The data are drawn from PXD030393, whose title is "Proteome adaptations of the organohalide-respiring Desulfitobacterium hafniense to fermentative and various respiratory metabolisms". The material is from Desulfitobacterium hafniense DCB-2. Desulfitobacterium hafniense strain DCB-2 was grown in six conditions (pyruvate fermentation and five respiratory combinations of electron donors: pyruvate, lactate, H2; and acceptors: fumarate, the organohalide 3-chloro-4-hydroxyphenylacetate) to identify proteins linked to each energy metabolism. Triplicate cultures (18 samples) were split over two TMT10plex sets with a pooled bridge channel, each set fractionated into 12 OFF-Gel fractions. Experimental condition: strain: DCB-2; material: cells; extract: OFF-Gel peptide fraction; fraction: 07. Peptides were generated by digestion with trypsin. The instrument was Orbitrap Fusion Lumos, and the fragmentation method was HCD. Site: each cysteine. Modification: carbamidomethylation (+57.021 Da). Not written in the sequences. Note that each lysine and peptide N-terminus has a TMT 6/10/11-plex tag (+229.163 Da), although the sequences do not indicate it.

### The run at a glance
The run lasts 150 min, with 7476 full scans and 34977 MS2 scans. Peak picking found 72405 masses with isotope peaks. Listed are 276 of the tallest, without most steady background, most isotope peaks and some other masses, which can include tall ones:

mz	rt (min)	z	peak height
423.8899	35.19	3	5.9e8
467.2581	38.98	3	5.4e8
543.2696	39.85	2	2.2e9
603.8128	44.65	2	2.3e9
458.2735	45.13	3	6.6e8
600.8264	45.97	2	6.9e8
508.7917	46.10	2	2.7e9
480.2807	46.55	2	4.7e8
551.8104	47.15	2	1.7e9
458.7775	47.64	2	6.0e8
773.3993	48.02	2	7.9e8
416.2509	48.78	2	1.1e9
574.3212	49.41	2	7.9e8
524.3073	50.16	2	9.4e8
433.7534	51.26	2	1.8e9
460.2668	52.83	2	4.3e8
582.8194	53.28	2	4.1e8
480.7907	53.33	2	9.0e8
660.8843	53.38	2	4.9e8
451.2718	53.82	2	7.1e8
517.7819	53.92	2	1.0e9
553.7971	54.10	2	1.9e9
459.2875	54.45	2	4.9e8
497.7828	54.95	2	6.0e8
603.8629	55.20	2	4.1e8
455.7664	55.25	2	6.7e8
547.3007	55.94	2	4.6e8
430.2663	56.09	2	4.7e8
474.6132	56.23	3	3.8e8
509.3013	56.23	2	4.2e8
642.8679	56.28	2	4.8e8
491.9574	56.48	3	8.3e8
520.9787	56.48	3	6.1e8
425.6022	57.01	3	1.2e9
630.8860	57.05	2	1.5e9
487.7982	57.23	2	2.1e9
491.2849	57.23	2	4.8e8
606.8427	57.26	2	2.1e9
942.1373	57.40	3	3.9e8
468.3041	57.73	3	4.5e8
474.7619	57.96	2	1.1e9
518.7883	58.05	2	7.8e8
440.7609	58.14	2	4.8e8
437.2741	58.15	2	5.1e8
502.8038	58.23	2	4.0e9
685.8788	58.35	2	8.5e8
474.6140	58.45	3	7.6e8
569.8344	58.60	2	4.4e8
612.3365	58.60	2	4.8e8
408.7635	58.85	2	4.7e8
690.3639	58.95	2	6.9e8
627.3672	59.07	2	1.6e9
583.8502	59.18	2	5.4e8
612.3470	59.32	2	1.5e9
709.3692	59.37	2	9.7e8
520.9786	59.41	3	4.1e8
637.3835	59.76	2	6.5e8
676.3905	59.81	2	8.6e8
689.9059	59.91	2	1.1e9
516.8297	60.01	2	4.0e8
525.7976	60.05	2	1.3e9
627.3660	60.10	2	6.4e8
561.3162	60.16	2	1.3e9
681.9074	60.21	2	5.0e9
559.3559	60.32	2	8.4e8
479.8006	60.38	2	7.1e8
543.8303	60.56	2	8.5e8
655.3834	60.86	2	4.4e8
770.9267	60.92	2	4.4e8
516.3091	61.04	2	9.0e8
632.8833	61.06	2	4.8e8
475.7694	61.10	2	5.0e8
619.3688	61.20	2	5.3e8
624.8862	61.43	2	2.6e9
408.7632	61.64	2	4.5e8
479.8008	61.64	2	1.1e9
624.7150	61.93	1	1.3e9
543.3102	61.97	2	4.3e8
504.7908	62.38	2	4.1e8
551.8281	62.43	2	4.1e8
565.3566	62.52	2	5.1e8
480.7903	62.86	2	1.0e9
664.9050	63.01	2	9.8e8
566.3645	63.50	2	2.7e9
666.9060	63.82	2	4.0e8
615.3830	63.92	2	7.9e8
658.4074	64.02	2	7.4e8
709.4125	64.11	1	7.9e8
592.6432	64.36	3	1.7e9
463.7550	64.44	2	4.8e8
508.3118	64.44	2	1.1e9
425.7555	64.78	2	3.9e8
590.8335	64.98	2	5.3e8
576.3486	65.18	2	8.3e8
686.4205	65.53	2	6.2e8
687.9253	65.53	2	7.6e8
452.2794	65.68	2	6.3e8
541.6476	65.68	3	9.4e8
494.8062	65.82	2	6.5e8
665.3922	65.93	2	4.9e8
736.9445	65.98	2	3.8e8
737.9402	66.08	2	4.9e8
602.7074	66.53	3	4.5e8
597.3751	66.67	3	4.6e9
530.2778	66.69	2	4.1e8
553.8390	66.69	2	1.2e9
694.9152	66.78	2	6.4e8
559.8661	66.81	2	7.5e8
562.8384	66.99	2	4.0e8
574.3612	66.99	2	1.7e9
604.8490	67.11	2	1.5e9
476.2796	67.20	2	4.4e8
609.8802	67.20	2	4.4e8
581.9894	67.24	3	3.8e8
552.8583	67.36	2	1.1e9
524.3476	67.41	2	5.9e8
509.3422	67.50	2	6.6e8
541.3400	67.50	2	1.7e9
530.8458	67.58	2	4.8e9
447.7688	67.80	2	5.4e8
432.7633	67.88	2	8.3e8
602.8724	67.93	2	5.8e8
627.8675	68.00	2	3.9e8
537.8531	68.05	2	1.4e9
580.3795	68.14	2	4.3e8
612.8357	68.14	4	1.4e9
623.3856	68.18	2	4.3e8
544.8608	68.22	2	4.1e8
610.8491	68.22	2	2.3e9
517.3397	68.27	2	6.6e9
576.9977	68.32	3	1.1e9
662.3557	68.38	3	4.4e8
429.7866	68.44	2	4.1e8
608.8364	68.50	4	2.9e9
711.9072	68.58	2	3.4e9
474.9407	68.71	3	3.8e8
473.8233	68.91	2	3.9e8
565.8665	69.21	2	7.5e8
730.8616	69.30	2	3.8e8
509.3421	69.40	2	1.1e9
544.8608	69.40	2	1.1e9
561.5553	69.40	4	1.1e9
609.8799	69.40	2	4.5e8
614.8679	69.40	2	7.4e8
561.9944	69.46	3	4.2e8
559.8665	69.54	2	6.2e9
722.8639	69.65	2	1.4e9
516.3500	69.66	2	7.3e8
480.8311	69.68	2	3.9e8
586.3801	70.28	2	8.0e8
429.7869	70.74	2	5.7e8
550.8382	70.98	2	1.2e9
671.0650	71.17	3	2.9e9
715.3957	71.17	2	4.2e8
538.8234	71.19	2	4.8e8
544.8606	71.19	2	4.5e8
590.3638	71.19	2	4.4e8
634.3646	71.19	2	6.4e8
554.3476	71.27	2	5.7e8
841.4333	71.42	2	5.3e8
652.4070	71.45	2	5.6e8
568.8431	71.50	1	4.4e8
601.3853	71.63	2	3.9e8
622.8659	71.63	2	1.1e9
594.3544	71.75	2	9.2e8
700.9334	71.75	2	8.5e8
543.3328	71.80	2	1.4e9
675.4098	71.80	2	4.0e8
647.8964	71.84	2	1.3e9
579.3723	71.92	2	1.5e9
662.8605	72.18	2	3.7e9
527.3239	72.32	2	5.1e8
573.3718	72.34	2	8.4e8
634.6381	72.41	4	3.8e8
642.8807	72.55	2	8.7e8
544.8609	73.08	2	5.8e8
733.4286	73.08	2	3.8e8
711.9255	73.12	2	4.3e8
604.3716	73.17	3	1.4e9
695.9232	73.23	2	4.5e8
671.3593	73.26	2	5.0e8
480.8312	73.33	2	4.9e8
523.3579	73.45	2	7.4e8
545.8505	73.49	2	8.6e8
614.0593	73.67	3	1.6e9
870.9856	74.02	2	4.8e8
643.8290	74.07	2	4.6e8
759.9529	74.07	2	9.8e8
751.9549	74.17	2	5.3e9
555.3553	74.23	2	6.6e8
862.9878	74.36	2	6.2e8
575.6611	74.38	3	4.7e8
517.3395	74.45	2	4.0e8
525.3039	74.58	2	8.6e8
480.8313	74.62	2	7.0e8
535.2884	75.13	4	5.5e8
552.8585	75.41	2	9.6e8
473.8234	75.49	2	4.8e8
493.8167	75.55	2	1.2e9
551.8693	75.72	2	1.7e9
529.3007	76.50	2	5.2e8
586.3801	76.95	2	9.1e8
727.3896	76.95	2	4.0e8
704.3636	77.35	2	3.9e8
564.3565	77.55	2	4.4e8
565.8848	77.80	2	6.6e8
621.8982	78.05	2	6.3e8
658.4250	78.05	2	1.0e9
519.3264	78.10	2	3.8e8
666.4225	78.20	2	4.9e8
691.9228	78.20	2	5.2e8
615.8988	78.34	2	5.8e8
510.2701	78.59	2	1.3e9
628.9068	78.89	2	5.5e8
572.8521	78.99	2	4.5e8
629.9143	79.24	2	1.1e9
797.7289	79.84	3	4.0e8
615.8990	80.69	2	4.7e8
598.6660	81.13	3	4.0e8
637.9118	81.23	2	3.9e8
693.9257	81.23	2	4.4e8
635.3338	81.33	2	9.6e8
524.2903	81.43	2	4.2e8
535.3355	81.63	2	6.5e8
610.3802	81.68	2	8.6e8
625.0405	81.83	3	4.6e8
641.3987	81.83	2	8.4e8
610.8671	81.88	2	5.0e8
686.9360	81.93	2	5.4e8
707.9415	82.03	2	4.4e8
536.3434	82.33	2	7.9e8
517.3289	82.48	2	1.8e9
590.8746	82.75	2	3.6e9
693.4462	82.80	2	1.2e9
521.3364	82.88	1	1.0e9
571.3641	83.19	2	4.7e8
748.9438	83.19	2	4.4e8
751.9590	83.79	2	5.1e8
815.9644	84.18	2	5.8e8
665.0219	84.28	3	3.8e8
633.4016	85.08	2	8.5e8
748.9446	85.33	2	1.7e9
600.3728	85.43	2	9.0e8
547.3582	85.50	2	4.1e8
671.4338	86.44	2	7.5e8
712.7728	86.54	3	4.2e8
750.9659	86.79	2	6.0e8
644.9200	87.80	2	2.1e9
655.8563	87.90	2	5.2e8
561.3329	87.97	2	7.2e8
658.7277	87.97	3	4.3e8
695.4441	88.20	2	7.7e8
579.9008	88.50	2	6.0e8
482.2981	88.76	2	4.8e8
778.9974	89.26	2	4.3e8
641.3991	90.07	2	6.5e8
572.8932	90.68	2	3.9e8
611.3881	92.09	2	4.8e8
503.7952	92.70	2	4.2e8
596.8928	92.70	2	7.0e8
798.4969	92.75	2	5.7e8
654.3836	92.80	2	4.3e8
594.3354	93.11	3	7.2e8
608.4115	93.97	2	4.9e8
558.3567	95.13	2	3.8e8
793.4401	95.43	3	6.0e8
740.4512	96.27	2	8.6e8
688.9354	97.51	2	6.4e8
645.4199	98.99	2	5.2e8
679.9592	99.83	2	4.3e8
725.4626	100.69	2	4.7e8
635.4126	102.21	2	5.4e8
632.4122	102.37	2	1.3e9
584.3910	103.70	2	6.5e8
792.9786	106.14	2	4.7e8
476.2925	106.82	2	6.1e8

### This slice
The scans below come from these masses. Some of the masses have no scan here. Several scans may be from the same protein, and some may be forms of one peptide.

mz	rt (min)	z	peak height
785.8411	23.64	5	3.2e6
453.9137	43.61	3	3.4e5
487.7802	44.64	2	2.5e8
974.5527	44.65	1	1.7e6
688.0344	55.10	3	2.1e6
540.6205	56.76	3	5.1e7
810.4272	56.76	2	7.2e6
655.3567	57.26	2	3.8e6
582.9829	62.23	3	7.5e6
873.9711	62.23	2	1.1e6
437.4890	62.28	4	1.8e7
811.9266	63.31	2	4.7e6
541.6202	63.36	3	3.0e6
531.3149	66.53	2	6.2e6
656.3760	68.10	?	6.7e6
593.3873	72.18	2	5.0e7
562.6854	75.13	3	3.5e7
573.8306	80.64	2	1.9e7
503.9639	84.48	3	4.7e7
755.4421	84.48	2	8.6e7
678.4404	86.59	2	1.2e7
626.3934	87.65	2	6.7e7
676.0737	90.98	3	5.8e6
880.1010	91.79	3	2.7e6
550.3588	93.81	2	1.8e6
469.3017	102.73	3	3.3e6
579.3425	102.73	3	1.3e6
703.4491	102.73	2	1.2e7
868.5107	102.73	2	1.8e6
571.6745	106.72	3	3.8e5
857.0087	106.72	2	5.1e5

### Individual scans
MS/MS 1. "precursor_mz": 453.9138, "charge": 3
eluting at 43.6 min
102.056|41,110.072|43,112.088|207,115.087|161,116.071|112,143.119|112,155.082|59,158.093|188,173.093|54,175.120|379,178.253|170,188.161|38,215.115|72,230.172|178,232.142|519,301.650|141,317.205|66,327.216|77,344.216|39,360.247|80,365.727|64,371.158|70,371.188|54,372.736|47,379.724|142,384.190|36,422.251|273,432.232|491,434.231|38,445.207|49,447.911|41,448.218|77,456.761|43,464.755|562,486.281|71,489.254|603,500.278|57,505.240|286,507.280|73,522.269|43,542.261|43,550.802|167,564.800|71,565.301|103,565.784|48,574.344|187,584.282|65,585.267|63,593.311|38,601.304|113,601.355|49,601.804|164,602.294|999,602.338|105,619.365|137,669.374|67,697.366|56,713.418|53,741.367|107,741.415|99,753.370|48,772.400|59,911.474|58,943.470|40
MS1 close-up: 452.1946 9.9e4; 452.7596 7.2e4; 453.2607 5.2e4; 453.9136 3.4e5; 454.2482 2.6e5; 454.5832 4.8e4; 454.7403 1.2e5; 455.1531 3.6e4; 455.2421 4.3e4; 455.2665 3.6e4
Candidates, best first: {"SDGIRPGSEGR": "99%"}
Source protein: Alanine--tRNA ligase (alaS, Q24UT2)
Ion assignments: 602.294 (y6+), 489.254 (b3+), 464.755 (y9++), 232.142 (y2+), 432.232 (b2+), 175.120 (y1+), 505.240 (y5+), 112.088 (immonium R-NH3), 158.093 (y1-NH3+), 574.344 (a4+), 230.172 (whole tag), 379.724 (b5++), 301.650 (y6++), 741.367 (y7-NH3+), 602.338 (b4+), 741.415 (b5-NH3+), 327.216 (internal GIR), 448.218 (y4+), 215.115 (y2-NH3+), 564.800 (b9++), 371.158 (internal PGSE), 317.205 (b1+), 584.282 (y6-H2O+), 585.267 (y6-NH3+), 155.082 (internal PG), 911.474 (y9-NH3+), 500.278 (b8++), 371.188 (y7-NH3++), 456.761 (b7++), 522.269 (y10++), 102.056 (immonium E), 447.911 (precursor-H2O+++), 593.311 (b10++)

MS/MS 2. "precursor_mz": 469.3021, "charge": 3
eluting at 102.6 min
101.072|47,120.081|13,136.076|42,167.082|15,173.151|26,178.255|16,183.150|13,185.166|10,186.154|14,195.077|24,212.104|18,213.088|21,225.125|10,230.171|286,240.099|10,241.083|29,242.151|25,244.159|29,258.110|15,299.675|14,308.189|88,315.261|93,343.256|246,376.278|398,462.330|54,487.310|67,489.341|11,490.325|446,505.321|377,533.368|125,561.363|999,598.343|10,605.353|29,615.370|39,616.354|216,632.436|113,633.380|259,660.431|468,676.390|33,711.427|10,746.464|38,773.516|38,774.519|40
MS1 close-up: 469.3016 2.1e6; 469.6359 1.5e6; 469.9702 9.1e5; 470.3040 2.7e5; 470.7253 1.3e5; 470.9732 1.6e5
Candidates, best first: {"LFAVIQEK": "99%"}
Source protein: Carbon monoxide dehydrogenase (Dhaf_3792, B8FRP8)
Ion assignments: 561.363 (b3+), 660.431 (b4+), 490.325 (b2+), 376.278 (y1+), 505.321 (y2+), 230.171 (whole tag), 633.380 (y3+), 343.256 (b1+), 616.354 (y3-NH3+), 533.368 (a3+), 632.436 (a4+), 315.261 (a1+), 308.189 (y3-H2O++), 487.310 (y2-H2O+), 462.330 (a2+), 101.072 (immonium Q), 615.370 (y3-H2O+), 773.516 (b5+), 746.464 (y4+), 244.159 (y2-H2O++), 242.151 (internal IQ), 258.110 (internal QE), 120.081 (immonium F), 240.099 (internal QE-H2O)

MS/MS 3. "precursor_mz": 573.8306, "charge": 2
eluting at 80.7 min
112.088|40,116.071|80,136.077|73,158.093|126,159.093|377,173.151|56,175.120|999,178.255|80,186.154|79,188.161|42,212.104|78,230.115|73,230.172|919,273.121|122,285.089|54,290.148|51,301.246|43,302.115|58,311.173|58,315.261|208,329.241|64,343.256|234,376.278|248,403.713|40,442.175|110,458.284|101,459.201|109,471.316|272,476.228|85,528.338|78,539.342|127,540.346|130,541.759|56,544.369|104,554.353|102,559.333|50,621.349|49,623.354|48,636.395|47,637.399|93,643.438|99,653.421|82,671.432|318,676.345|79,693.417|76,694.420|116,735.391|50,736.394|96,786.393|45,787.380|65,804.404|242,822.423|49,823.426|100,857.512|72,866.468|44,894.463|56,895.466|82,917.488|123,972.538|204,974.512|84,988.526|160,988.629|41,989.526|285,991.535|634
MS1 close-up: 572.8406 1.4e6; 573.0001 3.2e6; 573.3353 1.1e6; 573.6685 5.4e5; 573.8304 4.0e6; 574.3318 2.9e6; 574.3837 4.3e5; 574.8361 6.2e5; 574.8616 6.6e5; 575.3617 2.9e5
Candidates, best first: {"IQTVWDR": "98%"}
Source protein: Carbon monoxide dehydrogenase (Dhaf_3792, B8FRP8)
Ion assignments: 175.120 (y1+), 230.172 (whole tag), 159.093 (immonium W), 671.432 (b4+), 471.316 (b2+), 804.404 (y6+), 343.256 (b1+), 315.261 (a1+), 972.538 (b6+), 158.093 (y1-NH3+), 273.121 (y2-NH3+), 459.201 (y3-NH3+), 544.369 (a3+), 554.353 (b3-H2O+), 643.438 (a4+), 476.228 (y3+), 653.421 (b4-H2O+), 676.345 (y5+), 212.104 (internal QT-H2O), 230.115 (internal QT), 857.512 (b5+), 787.380 (y6-NH3+), 302.115 (internal WD), 290.148 (y2+), 786.393 (y6-H2O+), 112.088 (immonium R-NH3)

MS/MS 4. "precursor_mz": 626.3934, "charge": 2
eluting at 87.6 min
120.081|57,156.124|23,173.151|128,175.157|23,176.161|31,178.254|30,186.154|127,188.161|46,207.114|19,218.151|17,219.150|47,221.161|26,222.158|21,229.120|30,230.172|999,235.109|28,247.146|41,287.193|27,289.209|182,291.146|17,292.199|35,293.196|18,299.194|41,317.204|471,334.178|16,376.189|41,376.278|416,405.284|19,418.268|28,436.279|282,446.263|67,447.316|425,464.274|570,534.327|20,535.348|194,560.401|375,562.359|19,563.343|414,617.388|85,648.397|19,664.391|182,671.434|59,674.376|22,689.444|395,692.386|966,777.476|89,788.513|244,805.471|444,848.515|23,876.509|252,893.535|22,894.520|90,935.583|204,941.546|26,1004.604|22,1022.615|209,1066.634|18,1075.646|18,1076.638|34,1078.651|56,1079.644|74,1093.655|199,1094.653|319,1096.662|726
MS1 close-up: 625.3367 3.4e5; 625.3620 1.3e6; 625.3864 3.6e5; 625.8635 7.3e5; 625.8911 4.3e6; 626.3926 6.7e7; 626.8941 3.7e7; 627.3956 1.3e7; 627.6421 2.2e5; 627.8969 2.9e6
Candidates, best first: {"SFVELAK": "99%"}
Source protein: Carbon monoxide dehydrogenase (Dhaf_3792, B8FRP8)
Ion assignments: 230.172 (whole tag), 692.386 (b4+), 464.274 (b2+), 317.204 (b1+), 805.471 (b5+), 447.316 (y2+), 376.278 (y1+), 563.343 (b3+), 689.444 (y4+), 560.401 (y3+), 436.279 (a2+), 876.509 (b6+), 788.513 (y5+), 935.583 (y6+), 535.348 (a3+), 289.209 (a1+), 664.391 (a4+), 777.476 (a5+), 617.388 (precursor-H2O++), 446.263 (b2-H2O+), 671.434 (y4-H2O+), 120.081 (immonium F), 219.150 (internal FV-CO), 376.189 (internal FVE), 247.146 (internal FV), 229.120 (internal VE), 848.515 (a6+), 674.376 (b4-H2O+)

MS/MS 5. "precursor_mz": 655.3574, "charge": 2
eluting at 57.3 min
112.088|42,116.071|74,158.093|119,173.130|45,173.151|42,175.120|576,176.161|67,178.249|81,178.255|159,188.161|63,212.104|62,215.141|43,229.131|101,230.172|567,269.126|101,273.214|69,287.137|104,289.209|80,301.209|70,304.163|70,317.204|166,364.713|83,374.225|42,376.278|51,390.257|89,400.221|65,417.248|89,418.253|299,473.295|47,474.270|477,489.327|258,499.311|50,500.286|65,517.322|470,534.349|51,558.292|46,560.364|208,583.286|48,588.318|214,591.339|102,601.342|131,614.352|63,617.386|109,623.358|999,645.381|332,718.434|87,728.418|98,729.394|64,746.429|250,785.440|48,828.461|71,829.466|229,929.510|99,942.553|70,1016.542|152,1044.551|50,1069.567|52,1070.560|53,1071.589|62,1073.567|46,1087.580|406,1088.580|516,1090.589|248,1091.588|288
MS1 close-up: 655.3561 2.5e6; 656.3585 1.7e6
Candidates, best first: {"STVQTM(+15.99)LER": "99%"}
Source protein: Transcriptional repressor, CopY family (Dhaf_3223, B8G1I9)
Ion assignments: 623.358 (precursor-CH4SO++), 175.120 (y1+), 230.172 (whole tag), 517.322 (b3+), 645.381 (b4+), 418.253 (b2+), 489.327 (a3+), 746.429 (b5+), 829.466 (b6-CH4SO+), 317.204 (b1+), 158.093 (y1-NH3+), 617.386 (a4+), 287.137 (y2-NH3+), 929.510 (y8-CH4SO+), 728.418 (b5-H2O+), 417.248 (y3+), 390.257 (a2+), 718.434 (a5+), 289.209 (a1+), 828.461 (y7-CH4SO+), 304.163 (y2+), 942.553 (b7-CH4SO+), 500.286 (y4-CH4SO+), 400.221 (y3-NH3+), 729.394 (y6-CH4SO+), 1071.589 (b8-CH4SO+), 499.311 (b3-H2O+), 112.088 (immonium R-NH3)

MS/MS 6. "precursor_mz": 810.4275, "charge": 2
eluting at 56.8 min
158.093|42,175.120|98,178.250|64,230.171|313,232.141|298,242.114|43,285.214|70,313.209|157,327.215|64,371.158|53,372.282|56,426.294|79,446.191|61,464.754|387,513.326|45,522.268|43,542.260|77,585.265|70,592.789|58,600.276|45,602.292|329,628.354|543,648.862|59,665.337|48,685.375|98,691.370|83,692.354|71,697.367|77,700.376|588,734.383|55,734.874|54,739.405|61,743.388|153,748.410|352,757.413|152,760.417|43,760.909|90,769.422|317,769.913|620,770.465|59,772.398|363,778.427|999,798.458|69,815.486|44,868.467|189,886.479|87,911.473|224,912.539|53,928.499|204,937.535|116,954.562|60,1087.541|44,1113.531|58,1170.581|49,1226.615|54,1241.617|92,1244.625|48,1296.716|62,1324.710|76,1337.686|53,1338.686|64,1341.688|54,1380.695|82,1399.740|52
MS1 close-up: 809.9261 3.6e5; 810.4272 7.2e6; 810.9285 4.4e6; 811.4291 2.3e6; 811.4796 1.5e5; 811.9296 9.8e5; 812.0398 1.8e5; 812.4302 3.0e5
Relative to scan 1, this peptide measures about 260.12 Da heavier. Shared peaks include scan 1's y1+, y2+, y6+, y9++ and y10++. Shifted by that mass: that scan's b2+ to 692.354 (b4+ here).
Candidates, best first: {"M(+15.99)LSDGIRPGSEGR": "85%"}
Source protein: Alanine--tRNA ligase (alaS, Q24UT2)
Ion assignments: 778.427 (precursor-CH4SO++), 628.354 (b4-CH4SO+), 464.754 (y9++), 602.292 (y6+), 230.171 (whole tag), 232.141 (y2+), 911.473 (y9-NH3+), 928.499 (y9+), 685.375 (b5-CH4SO+), 175.120 (y1+), 426.294 (b2-CH4SO+), 1324.710 (b11-CH4SO+), 692.354 (b4+), 585.265 (y6-NH3+), 798.458 (b6-CH4SO+), 327.215 (internal GIR), 954.562 (b7-CH4SO+), 1113.531 (y11-NH3+), 1226.615 (y12-NH3+), 371.158 (internal PGSE), 513.326 (b3-CH4SO+), 242.114 (internal PGS), 522.268 (y10++), 158.093 (y1-NH3+)

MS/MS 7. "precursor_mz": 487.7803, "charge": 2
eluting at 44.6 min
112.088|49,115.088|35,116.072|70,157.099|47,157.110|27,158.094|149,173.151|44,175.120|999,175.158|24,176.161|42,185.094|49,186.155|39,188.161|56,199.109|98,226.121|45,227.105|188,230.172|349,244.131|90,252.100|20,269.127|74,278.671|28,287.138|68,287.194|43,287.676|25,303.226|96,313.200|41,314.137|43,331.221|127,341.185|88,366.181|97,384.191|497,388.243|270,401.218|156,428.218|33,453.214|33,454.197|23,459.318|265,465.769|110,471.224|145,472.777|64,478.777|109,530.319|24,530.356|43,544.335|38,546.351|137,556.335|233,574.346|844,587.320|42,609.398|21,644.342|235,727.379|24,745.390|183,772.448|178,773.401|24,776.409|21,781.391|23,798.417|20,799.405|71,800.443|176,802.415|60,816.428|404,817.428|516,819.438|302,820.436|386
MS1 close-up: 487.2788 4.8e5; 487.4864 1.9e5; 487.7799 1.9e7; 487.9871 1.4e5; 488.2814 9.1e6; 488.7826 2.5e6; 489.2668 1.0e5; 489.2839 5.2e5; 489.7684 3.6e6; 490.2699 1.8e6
Candidates, best first: {"TGVSPER": "90%"}
Source protein: Alanine--tRNA ligase (alaS, Q24UT2)
Ion assignments: 175.120 (y1+), 574.346 (b4+), 384.191 (y3-NH3+), 230.172 (whole tag), 388.243 (b2+), 459.318 (a3+), 644.342 (y6+), 556.335 (b4-H2O+), 227.105 (internal PE), 772.448 (a6+), 800.443 (b6+), 401.218 (y3+), 158.094 (y1-NH3+), 471.224 (y4-NH3+), 546.351 (a4+), 331.221 (b1+), 478.777 (precursor-H2O++), 199.109 (internal PE-CO), 303.226 (a1+), 244.131 (internal GVS), 341.185 (internal GVSP), 287.138 (y2-NH3+), 185.094 (internal SP), 112.088 (immonium R-NH3), 157.099 (internal GV), 226.121 (internal GVS-H2O), 314.137 (internal SPE), 587.320 (y5+), 157.110 (y1-H2O+)

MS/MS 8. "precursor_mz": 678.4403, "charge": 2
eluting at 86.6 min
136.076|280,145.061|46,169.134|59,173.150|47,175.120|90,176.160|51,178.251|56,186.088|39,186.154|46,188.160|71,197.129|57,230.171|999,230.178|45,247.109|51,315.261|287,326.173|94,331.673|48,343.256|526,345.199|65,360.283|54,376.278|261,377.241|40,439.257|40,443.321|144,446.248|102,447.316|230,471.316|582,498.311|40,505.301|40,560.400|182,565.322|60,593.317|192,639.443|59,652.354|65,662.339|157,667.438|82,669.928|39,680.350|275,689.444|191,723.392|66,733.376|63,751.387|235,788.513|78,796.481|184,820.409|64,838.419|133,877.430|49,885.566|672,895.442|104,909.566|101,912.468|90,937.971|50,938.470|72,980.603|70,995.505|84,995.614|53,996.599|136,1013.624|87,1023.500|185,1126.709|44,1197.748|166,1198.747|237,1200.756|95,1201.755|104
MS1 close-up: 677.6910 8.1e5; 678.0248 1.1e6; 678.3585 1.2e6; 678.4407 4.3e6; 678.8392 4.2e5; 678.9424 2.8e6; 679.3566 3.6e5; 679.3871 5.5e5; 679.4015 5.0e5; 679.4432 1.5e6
Candidates, best first: {"LQPVELAK": "99%"}
Source protein: FHA domain containing protein (Dhaf_3849, B8FS77)
Ion assignments: 230.171 (whole tag), 885.566 (y6+), 471.316 (b2+), 343.256 (b1+), 315.261 (a1+), 376.278 (y1+), 447.316 (y2+), 689.444 (y4+), 796.481 (b5+), 560.400 (y3+), 443.321 (a2+), 996.599 (y7-NH3+), 909.566 (b6+), 326.173 (internal PVE), 1013.624 (y7+), 667.438 (b4+), 788.513 (y5+), 980.603 (b7+), 169.134 (internal PV-CO), 639.443 (a4+), 197.129 (internal PV), 995.614 (y7-H2O+), 498.311 (y7-H2O++), 439.257 (internal PVEL), 669.928 (precursor-NH3++)

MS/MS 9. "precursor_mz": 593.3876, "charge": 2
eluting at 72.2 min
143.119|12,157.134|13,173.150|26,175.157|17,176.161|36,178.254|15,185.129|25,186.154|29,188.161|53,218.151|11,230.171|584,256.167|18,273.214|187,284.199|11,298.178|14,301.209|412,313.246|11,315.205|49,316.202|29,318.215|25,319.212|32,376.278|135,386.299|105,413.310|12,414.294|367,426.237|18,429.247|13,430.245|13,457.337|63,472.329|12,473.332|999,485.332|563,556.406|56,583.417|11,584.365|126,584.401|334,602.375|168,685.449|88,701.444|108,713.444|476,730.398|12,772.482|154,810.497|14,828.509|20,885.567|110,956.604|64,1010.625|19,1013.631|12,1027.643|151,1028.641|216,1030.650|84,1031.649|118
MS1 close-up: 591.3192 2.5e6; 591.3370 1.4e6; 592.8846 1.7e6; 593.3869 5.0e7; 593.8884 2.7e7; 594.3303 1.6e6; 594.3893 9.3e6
Candidates, best first: {"ALAVEPK": "99%"}
Source protein: Oligopeptide/dipeptide ABC transporter, ATPase subunit (Dhaf_0457, B8G201)
Ion assignments: 473.332 (y2+), 230.171 (whole tag), 485.332 (b3+), 713.444 (b5+), 301.209 (b1+), 414.294 (b2+), 584.401 (b4+), 273.214 (a1+), 602.375 (y3+), 772.482 (y5+), 376.278 (y1+), 584.365 (y3-H2O+), 885.567 (y6+), 701.444 (y4+), 386.299 (a2+), 685.449 (a5+), 457.337 (a3+), 556.406 (a4+), 185.129 (internal LA), 810.497 (b6+), 157.134 (internal LA-CO), 284.199 (internal LAV)

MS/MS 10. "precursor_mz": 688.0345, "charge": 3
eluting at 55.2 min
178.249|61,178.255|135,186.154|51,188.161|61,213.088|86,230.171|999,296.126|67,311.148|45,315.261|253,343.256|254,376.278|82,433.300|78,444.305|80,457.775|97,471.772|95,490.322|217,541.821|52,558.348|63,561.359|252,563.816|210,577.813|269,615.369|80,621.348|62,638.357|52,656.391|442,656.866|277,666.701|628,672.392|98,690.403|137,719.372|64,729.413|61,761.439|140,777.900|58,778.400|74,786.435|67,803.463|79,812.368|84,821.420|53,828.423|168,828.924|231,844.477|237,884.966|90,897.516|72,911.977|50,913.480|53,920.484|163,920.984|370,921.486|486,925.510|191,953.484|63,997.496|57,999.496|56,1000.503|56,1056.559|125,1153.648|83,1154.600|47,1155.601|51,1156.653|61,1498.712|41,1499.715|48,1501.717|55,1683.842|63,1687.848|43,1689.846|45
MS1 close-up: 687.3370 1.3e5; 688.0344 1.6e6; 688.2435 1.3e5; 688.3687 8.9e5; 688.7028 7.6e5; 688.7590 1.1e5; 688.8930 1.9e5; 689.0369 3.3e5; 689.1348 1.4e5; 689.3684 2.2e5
Candidates, best first: {"ITGGGGGGRPDM(+15.99)AQ(+0.98)AGGK": "99%"}
Source protein: Alanine--tRNA ligase (alaS, Q24UT2)
Ion assignments: 230.171 (whole tag), 666.701 (precursor-CH4SO+++), 577.813 (b11++), 343.256 (b1+), 315.261 (a1+), 561.359 (y4+), 844.477 (y7-CH4SO+), 490.322 (y3+), 925.510 (b9-NH3+), 761.439 (y6+), 690.403 (y5+), 1056.559 (y9-CH4SO+), 672.392 (b6+), 471.772 (b9++), 376.278 (y1+), 444.305 (b2+), 615.369 (b5+), 433.300 (y2+), 786.435 (b8+), 558.348 (b4+), 729.413 (b7+)

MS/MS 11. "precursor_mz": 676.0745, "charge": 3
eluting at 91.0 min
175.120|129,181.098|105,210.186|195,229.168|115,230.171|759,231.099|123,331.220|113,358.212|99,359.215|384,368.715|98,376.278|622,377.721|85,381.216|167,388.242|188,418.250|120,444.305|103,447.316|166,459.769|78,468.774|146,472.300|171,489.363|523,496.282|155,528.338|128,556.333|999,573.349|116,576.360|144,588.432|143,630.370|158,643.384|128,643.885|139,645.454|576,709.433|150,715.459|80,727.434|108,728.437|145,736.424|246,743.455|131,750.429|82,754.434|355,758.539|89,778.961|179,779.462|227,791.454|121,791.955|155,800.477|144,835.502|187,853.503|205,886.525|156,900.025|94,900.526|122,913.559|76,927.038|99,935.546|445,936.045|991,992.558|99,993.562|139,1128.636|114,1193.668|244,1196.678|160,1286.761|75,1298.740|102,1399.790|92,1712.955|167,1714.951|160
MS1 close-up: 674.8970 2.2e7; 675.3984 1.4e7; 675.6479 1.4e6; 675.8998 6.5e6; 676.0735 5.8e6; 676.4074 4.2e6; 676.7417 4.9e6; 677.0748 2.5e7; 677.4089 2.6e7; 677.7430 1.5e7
Candidates, best first: {"GTPAPTVTEANLGVIK": "99%"}
Source protein: Carbon monoxide dehydrogenase (Dhaf_3792, B8FRP8)
Ion assignments: 556.333 (b4+), 230.171 (whole tag), 376.278 (y1+), 645.454 (y4+), 489.363 (y2+), 754.434 (b6+), 736.424 (b6-H2O+), 853.503 (b7+), 388.242 (b2+), 588.432 (y3+), 528.338 (a4+), 727.434 (y12-NH3++), 758.539 (y5+)

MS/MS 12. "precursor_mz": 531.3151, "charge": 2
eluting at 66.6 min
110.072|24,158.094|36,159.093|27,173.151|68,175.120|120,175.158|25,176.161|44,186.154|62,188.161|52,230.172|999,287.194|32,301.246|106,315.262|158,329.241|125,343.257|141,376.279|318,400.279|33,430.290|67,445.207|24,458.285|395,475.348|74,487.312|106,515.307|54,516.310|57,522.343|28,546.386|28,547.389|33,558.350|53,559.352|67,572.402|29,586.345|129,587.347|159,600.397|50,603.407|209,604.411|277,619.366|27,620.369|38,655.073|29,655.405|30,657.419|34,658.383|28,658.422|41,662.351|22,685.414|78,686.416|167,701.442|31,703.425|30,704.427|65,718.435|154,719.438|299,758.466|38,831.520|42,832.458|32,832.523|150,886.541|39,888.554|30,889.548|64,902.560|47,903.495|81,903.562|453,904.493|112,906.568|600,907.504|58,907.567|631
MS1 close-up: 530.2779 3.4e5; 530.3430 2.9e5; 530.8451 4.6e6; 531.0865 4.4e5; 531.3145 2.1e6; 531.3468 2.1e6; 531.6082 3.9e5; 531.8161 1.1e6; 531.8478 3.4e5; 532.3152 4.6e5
Candidates, best first: {"GLSITGER": "90%"}
Source protein: Abi family protein (Dhaf_4658, B8FXQ4)
Ion assignments: 230.172 (whole tag), 175.120 (y1+), 487.312 (b3+), 600.397 (b4+), 758.466 (b6+), 158.094 (y1-NH3+), 400.279 (b2+), 287.194 (b1+), 701.442 (b5+), 572.402 (a4+), 445.207 (y4-NH3+), 662.351 (y6+)

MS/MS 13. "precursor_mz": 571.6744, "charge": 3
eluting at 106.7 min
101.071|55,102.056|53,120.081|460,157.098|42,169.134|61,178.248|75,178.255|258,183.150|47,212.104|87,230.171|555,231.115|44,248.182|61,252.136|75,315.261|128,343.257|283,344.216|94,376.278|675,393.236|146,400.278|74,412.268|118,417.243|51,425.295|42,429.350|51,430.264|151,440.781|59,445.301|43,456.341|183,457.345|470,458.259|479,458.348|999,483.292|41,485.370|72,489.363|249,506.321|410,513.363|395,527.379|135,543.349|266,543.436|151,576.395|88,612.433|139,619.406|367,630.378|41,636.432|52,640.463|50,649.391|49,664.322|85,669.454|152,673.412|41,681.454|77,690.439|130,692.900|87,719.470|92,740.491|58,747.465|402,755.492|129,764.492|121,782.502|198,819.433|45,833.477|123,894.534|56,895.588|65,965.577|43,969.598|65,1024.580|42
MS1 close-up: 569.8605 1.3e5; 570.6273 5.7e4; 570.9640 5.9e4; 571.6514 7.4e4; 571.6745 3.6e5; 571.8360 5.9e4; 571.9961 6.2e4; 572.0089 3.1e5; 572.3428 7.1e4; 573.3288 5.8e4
Candidates, best first: {"YLLQFENSIK": "99%"}
Source protein: Abi family protein (Dhaf_4658, B8FXQ4)
Ion assignments: 376.278 (y1+), 230.171 (whole tag), 120.081 (immonium F), 506.321 (b2+), 747.465 (b4+), 619.406 (b3+), 489.363 (y2+), 393.236 (b1+), 690.439 (y4+), 719.470 (a4+), 576.395 (y3+), 894.534 (b5+), 101.071 (immonium Q), 102.056 (immonium E), 673.412 (y4-NH3+)

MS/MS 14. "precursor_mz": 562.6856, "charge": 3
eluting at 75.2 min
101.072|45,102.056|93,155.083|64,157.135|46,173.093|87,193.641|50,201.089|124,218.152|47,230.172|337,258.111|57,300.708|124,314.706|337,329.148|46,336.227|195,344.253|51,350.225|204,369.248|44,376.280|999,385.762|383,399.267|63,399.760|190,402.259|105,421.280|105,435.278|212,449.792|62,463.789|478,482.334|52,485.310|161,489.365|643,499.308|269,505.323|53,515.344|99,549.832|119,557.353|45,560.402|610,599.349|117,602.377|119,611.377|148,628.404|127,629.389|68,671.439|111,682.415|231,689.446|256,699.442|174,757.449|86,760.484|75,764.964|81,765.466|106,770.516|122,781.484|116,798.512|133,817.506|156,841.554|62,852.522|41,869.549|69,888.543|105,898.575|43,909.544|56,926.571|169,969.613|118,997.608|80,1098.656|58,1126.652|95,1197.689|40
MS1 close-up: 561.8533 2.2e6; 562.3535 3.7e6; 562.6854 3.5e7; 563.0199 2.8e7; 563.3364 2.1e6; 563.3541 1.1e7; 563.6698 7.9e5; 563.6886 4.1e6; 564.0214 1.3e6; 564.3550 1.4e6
Candidates, best first: {"RIEAVAGAEALK": "99%"}
Source protein: Alanine--tRNA ligase (alaS, Q24UT2)
Ion assignments: 376.280 (y1+), 489.365 (y2+), 560.402 (y3+), 463.789 (b7++), 230.172 (whole tag), 314.706 (b3++), 499.308 (b8++), 689.446 (y4+), 682.415 (b4-NH3+), 435.278 (b6++), 350.225 (b4++), 399.760 (b5++), 699.442 (b4+), 926.571 (b7+), 817.506 (y6+), 611.377 (b3-NH3+), 798.512 (b5+), 628.404 (b3+), 201.089 (internal EA), 770.516 (a5+), 969.613 (a8+), 599.349 (b10++), 781.484 (b5-NH3+), 671.439 (y4-H2O+), 888.543 (y7+), 1126.652 (b9+), 102.056 (immonium E), 173.093 (internal EA-CO), 997.608 (b8+), 760.484 (y5+), 869.549 (b6+), 841.554 (a6+), 1098.656 (a9+), 258.111 (internal GAE), 909.544 (b7-NH3+), 482.334 (b2-NH3+), 193.641 (b1++), 329.148 (internal AGAE), 898.575 (a7+), 852.522 (b6-NH3+), 1197.689 (b10+)

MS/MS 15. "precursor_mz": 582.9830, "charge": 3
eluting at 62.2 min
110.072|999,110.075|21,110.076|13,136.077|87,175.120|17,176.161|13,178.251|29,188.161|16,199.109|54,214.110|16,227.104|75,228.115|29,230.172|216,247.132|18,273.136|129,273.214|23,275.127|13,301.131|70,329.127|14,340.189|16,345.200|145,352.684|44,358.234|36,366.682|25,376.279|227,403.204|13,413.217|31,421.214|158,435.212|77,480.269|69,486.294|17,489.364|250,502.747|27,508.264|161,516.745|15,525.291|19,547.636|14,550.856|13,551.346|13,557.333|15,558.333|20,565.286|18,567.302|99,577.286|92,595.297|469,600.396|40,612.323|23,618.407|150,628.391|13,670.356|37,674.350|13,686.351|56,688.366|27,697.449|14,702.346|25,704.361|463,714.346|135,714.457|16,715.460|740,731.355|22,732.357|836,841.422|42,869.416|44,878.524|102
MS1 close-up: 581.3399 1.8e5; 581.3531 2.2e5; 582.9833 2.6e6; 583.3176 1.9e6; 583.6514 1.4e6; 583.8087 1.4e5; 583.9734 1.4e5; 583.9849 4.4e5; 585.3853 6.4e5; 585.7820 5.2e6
Candidates, best first: {"DYSHHYPELK": "99%"}
Source protein: Alanine--tRNA ligase (alaS, Q24UT2)
Ion assignments: 110.072 (immonium H), 732.357 (b4+), 715.460 (y4+), 595.297 (b3+), 704.361 (a4+), 489.364 (y2+), 376.279 (y1+), 230.172 (whole tag), 508.264 (b2+), 618.407 (y3+), 345.200 (b1+), 714.346 (b4-H2O+), 273.136 (internal HY-CO), 878.524 (y5+), 567.302 (a3+), 577.286 (b3-H2O+), 136.077 (immonium Y), 435.212 (b5++), 227.104 (internal PE), 301.131 (internal HY), 480.269 (a2+), 199.109 (internal PE-CO), 869.416 (b5+), 841.422 (a5+), 600.396 (y3-H2O+), 358.234 (y4++), 366.682 (b4++), 247.132 (internal HH-CO), 340.189 (internal PEL), 516.745 (b6++), 697.449 (y4-H2O+), 275.127 (internal HH)

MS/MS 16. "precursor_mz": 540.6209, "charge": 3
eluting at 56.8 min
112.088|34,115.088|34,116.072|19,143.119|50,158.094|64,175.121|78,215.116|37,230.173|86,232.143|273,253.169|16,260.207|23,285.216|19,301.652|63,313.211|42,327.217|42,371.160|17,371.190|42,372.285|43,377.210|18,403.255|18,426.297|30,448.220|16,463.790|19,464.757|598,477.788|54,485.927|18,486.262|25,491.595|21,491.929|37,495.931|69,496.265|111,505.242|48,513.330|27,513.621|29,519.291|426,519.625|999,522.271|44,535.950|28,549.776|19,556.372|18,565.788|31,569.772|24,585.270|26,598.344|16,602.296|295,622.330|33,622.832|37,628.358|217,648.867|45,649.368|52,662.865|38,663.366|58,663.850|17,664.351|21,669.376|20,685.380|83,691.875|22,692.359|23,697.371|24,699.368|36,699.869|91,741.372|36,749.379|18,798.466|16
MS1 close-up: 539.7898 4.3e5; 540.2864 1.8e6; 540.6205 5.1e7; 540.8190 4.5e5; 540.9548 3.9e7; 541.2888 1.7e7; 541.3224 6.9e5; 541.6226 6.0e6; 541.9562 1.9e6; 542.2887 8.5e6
Same neutral mass as scan 6, at another charge and at about the same time. Recurring here: scan 6's b4+, y1+, y2+, y6+, y9++ and y10++.
Candidates, best first: {"M(+15.99)LSDGIRPGSEGR": "99%"}
Source protein: Alanine--tRNA ligase (alaS, Q24UT2)
Ion assignments: 464.757 (y9++), 519.291 (precursor-CH4SO+++), 602.296 (y6+), 232.143 (y2+), 628.358 (b4-CH4SO+), 230.173 (whole tag), 685.380 (b5-CH4SO+), 175.121 (y1+), 158.094 (y1-NH3+), 301.652 (y6++), 505.242 (y5+), 522.271 (y10++), 371.190 (y7-NH3++), 327.217 (internal GIR), 215.116 (y2-NH3+), 622.832 (y12++ iso1), 741.372 (y7-NH3+), 112.088 (immonium R-NH3), 622.330 (y12++), 565.788 (y11++), 426.297 (b2-CH4SO+), 513.330 (b3-CH4SO+), 585.270 (y6-NH3+), 692.359 (b4+), 377.210 (b1+), 749.379 (b5+), 371.160 (internal PGSE), 798.466 (b6-CH4SO+), 448.220 (y4+)

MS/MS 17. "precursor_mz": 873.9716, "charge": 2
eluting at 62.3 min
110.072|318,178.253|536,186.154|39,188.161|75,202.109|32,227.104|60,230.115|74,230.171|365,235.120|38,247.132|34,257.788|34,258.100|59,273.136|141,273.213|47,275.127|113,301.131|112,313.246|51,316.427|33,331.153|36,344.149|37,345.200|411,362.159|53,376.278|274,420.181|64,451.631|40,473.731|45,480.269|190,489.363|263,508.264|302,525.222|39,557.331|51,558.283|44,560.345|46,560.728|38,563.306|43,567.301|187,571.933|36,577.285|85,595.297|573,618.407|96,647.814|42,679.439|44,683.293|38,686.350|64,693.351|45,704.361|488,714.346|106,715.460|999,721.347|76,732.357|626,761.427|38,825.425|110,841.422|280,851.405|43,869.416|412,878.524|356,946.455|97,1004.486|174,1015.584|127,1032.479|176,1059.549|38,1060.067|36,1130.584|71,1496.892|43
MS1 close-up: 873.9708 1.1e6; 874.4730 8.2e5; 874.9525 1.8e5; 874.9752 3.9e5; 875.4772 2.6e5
The same neutral mass as scan 15, at another charge and at about the same time. Recurring here: that scan's b3+, b4+, b5+, y1+, y2+, y3+, y4+ and y5+.
Candidates, best first: {"DYSHHYPELK": "99%"}
Source protein: Alanine--tRNA ligase (alaS, Q24UT2)
Ion assignments: 715.460 (y4+), 732.357 (b4+), 595.297 (b3+), 704.361 (a4+), 869.416 (b5+), 345.200 (b1+), 230.171 (whole tag), 878.524 (y5+), 110.072 (immonium H), 508.264 (b2+), 841.422 (a5+), 376.278 (y1+), 489.363 (y2+), 480.269 (a2+), 567.301 (a3+), 1032.479 (b6+), 1004.486 (a6+), 273.136 (internal HY-CO), 1015.584 (y6+), 275.127 (internal HH), 301.131 (internal HY), 714.346 (b4-H2O+), 618.407 (y3+), 577.285 (b3-H2O+), 227.104 (internal PE), 362.159 (internal SHH), 851.405 (b5-H2O+), 525.222 (internal YSHH), 344.149 (internal SHH-H2O), 247.132 (internal HH-CO)

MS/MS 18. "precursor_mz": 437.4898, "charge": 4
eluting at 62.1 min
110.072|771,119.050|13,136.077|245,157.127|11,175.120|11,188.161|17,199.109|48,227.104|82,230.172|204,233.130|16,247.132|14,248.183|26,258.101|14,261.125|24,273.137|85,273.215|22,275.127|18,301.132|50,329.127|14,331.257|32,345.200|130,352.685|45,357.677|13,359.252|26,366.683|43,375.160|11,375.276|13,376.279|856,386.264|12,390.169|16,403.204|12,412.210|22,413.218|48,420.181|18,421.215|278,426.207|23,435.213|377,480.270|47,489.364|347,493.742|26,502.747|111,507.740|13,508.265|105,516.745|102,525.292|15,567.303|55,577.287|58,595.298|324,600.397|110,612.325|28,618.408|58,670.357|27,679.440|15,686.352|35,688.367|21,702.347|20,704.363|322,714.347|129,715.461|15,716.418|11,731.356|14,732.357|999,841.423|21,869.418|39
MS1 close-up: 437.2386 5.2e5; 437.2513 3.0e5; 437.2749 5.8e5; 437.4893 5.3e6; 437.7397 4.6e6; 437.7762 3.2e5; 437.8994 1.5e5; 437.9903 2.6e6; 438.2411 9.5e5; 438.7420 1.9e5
Same neutral mass as scan 17, in a different charge state and at about the same time. Shared peaks include scan 17's b2+, b3+, b4+, b5+, y1+, y2+, y3+ and y4+.
Candidates, best first: {"DYSHHYPELK": "99%"}
Source protein: Alanine--tRNA ligase (alaS, Q24UT2)
Ion assignments: 732.357 (b4+), 376.279 (y1+), 110.072 (immonium H), 435.213 (b5++), 489.364 (y2+), 595.298 (b3+), 704.363 (a4+), 136.077 (immonium Y), 230.172 (whole tag), 345.200 (b1+), 714.347 (b4-H2O+), 600.397 (y3-H2O+), 508.265 (b2+), 516.745 (b6++), 273.137 (internal HY-CO), 227.104 (internal PE), 577.287 (b3-H2O+), 618.408 (y3+), 567.303 (a3+), 301.132 (internal HY), 199.109 (internal PE-CO), 480.270 (a2+), 366.683 (b4++), 869.418 (b5+), 359.252 (y1-NH3+), 261.125 (internal YP), 426.207 (b5-H2O++), 841.423 (a5+), 275.127 (internal HH), 390.169 (internal YPE), 233.130 (internal YP-CO), 715.461 (y4+), 247.132 (internal HH-CO), 507.740 (b6-H2O++), 357.677 (b4-H2O++)

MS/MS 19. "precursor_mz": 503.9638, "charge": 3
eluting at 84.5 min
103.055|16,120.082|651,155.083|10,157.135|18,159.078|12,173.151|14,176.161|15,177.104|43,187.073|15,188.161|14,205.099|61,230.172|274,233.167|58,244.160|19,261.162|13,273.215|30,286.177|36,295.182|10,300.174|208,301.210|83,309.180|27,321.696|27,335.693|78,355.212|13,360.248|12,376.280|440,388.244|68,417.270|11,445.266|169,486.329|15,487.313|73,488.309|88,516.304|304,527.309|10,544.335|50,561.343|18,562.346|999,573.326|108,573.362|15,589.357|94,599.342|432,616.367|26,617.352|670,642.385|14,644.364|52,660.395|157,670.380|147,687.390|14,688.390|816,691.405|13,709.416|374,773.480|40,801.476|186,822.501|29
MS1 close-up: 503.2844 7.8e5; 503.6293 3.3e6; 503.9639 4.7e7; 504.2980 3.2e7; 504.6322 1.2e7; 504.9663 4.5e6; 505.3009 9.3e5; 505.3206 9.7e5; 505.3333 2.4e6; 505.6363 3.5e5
Candidates, best first: {"ASGATALFGEK": "99%"}
Source protein: Alanine--tRNA ligase (alaS, Q24UT2)
Ion assignments: 562.346 (y3+), 688.390 (b6+), 617.352 (b5+), 120.082 (immonium F), 376.280 (y1+), 599.342 (b5-H2O+), 709.416 (y4+), 516.304 (b4+), 230.172 (whole tag), 801.476 (b7+), 445.266 (b3+), 660.395 (a6+), 670.380 (b6-H2O+), 589.357 (a5+), 488.309 (a4+), 301.210 (b1+), 487.313 (y2-H2O+), 388.244 (b2+), 205.099 (internal FG), 233.167 (internal LF-CO), 544.335 (y3-H2O+), 177.104 (internal FG-CO), 773.480 (a7+), 286.177 (internal TAL), 273.215 (a1+), 822.501 (y5+), 244.160 (y2-H2O++), 187.073 (internal GE), 691.405 (y4-H2O+), 261.162 (internal LF), 355.212 (y4++), 360.248 (a2+), 159.078 (internal GE-CO), 417.270 (a3+)

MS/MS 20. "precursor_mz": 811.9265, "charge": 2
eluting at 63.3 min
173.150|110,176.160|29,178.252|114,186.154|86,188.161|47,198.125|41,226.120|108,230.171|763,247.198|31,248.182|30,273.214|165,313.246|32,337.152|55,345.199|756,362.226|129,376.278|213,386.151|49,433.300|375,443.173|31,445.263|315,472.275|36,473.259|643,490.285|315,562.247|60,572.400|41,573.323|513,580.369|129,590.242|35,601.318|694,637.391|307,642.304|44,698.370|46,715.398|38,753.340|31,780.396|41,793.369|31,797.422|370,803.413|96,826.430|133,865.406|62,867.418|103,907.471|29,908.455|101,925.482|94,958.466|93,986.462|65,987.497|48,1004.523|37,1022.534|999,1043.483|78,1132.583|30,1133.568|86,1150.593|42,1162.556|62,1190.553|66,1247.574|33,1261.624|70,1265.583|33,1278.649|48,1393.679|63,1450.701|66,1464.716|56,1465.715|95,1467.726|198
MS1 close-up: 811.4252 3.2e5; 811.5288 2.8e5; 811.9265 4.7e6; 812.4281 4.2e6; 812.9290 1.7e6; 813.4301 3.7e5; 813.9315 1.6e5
Candidates, best first: {"DQQPQCGFGK": "99%"}
Source protein: Carbon monoxide dehydrogenase (Dhaf_3792, B8FRP8)
Ion assignments: 1022.534 (y7+), 230.171 (whole tag), 345.199 (b1+), 601.318 (b3+), 473.259 (b2+), 573.323 (a3+), 433.300 (y2+), 797.422 (y5+), 445.263 (a2+), 637.391 (y4+), 376.278 (y1+), 826.430 (b5+), 580.369 (y3+), 226.120 (internal QP), 908.455 (y6-NH3+), 803.413 (precursor-NH3++), 925.482 (y6+), 958.466 (a6+), 1133.568 (y8-NH3+), 1043.483 (b7+), 1261.624 (y9-NH3+), 1190.553 (b8+), 986.462 (b6+), 1162.556 (a8+), 386.151 (internal PQC), 1278.649 (y9+), 698.370 (b4+), 1150.593 (y8+), 780.396 (y5-NH3+), 198.125 (internal QP-CO), 590.242 (internal PQCGF), 1247.574 (b9+), 443.173 (internal PQCG)

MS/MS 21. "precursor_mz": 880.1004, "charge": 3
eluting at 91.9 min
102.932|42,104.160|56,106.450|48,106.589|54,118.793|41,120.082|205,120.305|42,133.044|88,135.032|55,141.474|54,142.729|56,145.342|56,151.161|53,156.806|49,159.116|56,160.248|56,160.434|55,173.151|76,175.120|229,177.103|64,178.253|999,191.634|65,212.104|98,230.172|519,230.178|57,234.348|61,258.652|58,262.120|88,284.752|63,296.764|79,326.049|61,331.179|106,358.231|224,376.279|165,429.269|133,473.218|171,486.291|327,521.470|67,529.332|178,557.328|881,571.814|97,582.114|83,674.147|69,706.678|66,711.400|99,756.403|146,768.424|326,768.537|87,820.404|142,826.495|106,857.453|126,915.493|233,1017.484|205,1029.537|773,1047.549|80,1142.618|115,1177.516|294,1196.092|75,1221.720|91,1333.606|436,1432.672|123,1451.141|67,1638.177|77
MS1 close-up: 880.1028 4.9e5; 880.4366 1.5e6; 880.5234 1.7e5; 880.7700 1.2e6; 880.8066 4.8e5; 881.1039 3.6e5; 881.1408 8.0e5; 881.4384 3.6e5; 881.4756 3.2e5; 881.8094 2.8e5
Candidates, best first: {"QAGAPGGFNIVGVCCTGNEVM(+15.99)VR": "98%"}
Source protein: Carbon monoxide dehydrogenase (Dhaf_3792, B8FRP8)
Ion assignments: 557.328 (b4+), 1029.537 (b9+), 230.172 (whole tag), 1333.606 (y12-CH4SO+), 486.291 (b3+), 768.424 (b7+), 1177.516 (y10-CH4SO+), 915.493 (b8+), 175.120 (y1+), 358.231 (b1+), 120.082 (immonium F), 1017.484 (y9-CH4SO+), 529.332 (a4+), 473.218 (internal PGGFN), 756.403 (y7-CH4SO+), 820.404 (y7+), 429.269 (b2+), 857.453 (y8-CH4SO+), 1432.672 (y13-CH4SO+), 1142.618 (b10+), 711.400 (b6+), 212.104 (internal PGG), 133.044 (immonium C(cam)), 262.120 (internal GGF)

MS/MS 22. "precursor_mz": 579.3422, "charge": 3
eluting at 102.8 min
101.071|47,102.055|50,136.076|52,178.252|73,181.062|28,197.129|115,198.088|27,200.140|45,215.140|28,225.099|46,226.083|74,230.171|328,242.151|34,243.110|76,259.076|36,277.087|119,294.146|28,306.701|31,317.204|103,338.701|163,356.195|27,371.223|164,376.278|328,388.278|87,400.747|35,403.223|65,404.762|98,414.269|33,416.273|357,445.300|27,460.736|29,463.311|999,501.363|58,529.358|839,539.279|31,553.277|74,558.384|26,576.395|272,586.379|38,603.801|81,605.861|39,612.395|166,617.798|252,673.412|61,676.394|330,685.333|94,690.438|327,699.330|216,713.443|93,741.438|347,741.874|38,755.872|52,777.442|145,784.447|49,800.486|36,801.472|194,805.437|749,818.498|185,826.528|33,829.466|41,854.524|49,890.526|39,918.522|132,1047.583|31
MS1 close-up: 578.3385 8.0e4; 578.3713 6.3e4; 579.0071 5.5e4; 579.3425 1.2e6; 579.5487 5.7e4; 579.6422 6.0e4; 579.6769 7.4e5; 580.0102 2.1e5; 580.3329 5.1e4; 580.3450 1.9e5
Candidates, best first: {"SVLM(+15.99)EIQNLSK": "99%"}
Source protein: Oligopeptide/dipeptide ABC transporter, ATPase subunit (Dhaf_0457, B8G201)
Ion assignments: 463.311 (y2+), 529.358 (b3+), 805.437 (b5+), 416.273 (b2+), 741.438 (b5-CH4SO+), 676.394 (b4+), 376.278 (y1+), 230.171 (whole tag), 690.438 (y4+), 576.395 (y3+), 801.472 (y5-NH3+), 818.498 (y5+), 612.395 (b4-CH4SO+), 777.442 (a5+), 918.522 (b6+), 277.087 (internal M(+15.99)E), 317.204 (b1+), 388.278 (a2+), 243.110 (internal QN), 403.223 (y8+++), 673.412 (y4-NH3+), 501.363 (a3+), 102.055 (immonium E), 854.524 (b6-CH4SO+), 101.071 (immonium Q), 890.526 (a6+), 800.486 (y5-H2O+), 259.076 (internal M(+15.99)E-H2O), 400.747 (y5-H2O++), 242.151 (internal IQ), 356.195 (internal IQN), 445.300 (y2-H2O+), 558.384 (y3-H2O+)

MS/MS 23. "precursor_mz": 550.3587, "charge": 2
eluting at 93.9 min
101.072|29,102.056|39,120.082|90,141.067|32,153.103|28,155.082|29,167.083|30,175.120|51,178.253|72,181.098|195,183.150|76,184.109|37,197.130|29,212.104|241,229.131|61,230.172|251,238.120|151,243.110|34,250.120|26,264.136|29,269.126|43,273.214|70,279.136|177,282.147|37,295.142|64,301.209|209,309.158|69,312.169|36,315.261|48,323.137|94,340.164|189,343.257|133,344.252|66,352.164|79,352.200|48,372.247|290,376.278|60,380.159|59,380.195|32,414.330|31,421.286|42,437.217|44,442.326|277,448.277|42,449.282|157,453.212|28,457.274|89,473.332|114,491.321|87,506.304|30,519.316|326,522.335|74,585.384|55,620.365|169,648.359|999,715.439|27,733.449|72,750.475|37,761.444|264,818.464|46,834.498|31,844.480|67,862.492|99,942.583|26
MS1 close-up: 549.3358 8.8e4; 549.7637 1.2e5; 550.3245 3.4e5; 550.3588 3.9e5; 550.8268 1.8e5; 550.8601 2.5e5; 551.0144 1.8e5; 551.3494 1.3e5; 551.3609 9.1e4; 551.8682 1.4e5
Candidates, best first: {"ELLINLR": "80%"}
Source protein: Abi family protein (Dhaf_4658, B8FXQ4), if the peptide is right
Ion assignments: 230.172 (whole tag), 585.384 (b3+), 175.120 (y1+), 102.056 (immonium E)

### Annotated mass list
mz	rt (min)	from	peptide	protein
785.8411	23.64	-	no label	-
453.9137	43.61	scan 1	SDGIRPGSEGR	alaS
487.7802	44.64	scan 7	TGVSPER	alaS
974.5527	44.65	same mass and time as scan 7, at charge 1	TGVSPER	alaS
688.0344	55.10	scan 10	ITGGGGGGRPDM(+15.99)AQ(+0.98)AGGK	alaS
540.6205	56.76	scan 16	M(+15.99)LSDGIRPGSEGR	alaS
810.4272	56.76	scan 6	M(+15.99)LSDGIRPGSEGR	alaS
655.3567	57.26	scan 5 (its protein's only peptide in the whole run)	STVQTM(+15.99)LER	Transcriptional repressor, CopY family (B8G1I9) (rests on one peptide)
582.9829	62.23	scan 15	DYSHHYPELK	alaS
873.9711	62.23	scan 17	DYSHHYPELK	alaS
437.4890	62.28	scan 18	DYSHHYPELK	alaS
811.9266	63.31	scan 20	DQQPQCGFGK	Carbon monoxide dehydrogenase (B8FRP8)
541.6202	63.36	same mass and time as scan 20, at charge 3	DQQPQCGFGK	Carbon monoxide dehydrogenase (B8FRP8)
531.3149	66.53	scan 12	GLSITGER	Abi family protein (B8FXQ4)
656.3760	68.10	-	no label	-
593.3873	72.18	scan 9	ALAVEPK	Oligopeptide/dipeptide ABC transporter, ATPase subunit (B8G201)
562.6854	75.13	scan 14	RIEAVAGAEALK	alaS
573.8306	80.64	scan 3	IQTVWDR	Carbon monoxide dehydrogenase (B8FRP8)
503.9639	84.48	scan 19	ASGATALFGEK	alaS
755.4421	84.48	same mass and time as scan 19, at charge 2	ASGATALFGEK	alaS
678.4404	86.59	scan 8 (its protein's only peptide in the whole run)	LQPVELAK	FHA domain containing protein (B8FS77) (rests on one peptide)
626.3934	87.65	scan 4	SFVELAK	Carbon monoxide dehydrogenase (B8FRP8)
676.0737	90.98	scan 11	GTPAPTVTEANLGVIK	Carbon monoxide dehydrogenase (B8FRP8)
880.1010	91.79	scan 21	QAGAPGGFNIVGVCCTGNEVM(+15.99)VR	Carbon monoxide dehydrogenase (B8FRP8)
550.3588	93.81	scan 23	ELLINLR (uncertain)	Abi family protein (B8FXQ4), if the peptide is right
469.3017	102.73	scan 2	LFAVIQEK	Carbon monoxide dehydrogenase (B8FRP8)
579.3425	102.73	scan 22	SVLM(+15.99)EIQNLSK	Oligopeptide/dipeptide ABC transporter, ATPase subunit (B8G201)
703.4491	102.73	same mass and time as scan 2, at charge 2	LFAVIQEK	Carbon monoxide dehydrogenase (B8FRP8)
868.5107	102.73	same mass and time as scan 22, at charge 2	SVLM(+15.99)EIQNLSK	Oligopeptide/dipeptide ABC transporter, ATPase subunit (B8G201)
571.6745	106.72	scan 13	YLLQFENSIK	Abi family protein (B8FXQ4)
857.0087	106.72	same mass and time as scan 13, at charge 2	YLLQFENSIK	Abi family protein (B8FXQ4)

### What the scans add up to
- Scans 1, 6, 7, 10, 14, 15, 16, 17, 18 and 19: 7 peptides of Alanine--tRNA ligase (alaS, Q24UT2). These scans cover residues 140-146, 283-295, 330-339, 637-647, 693-704 and 837-854 of its 875 residues.
- Scans 2, 3, 4, 11, 20 and 21: 6 peptides of Carbon monoxide dehydrogenase (Dhaf_3792, B8FRP8). These scans cover residues 23-29, 32-41, 235-250, 282-304, 457-463 and 622-629 of its 635 residues.
- Scans 9 and 22: 2 peptides of Oligopeptide/dipeptide ABC transporter, ATPase subunit (Dhaf_0457, B8G201). These scans cover residues 2-12 and 168-174 of its 321 residues.
- Scans 12 and 13: 2 peptides of Abi family protein (Dhaf_4658, B8FXQ4). These scans cover residues 18-25 and 87-96 of its 317 residues. Scan 23 may belong here too.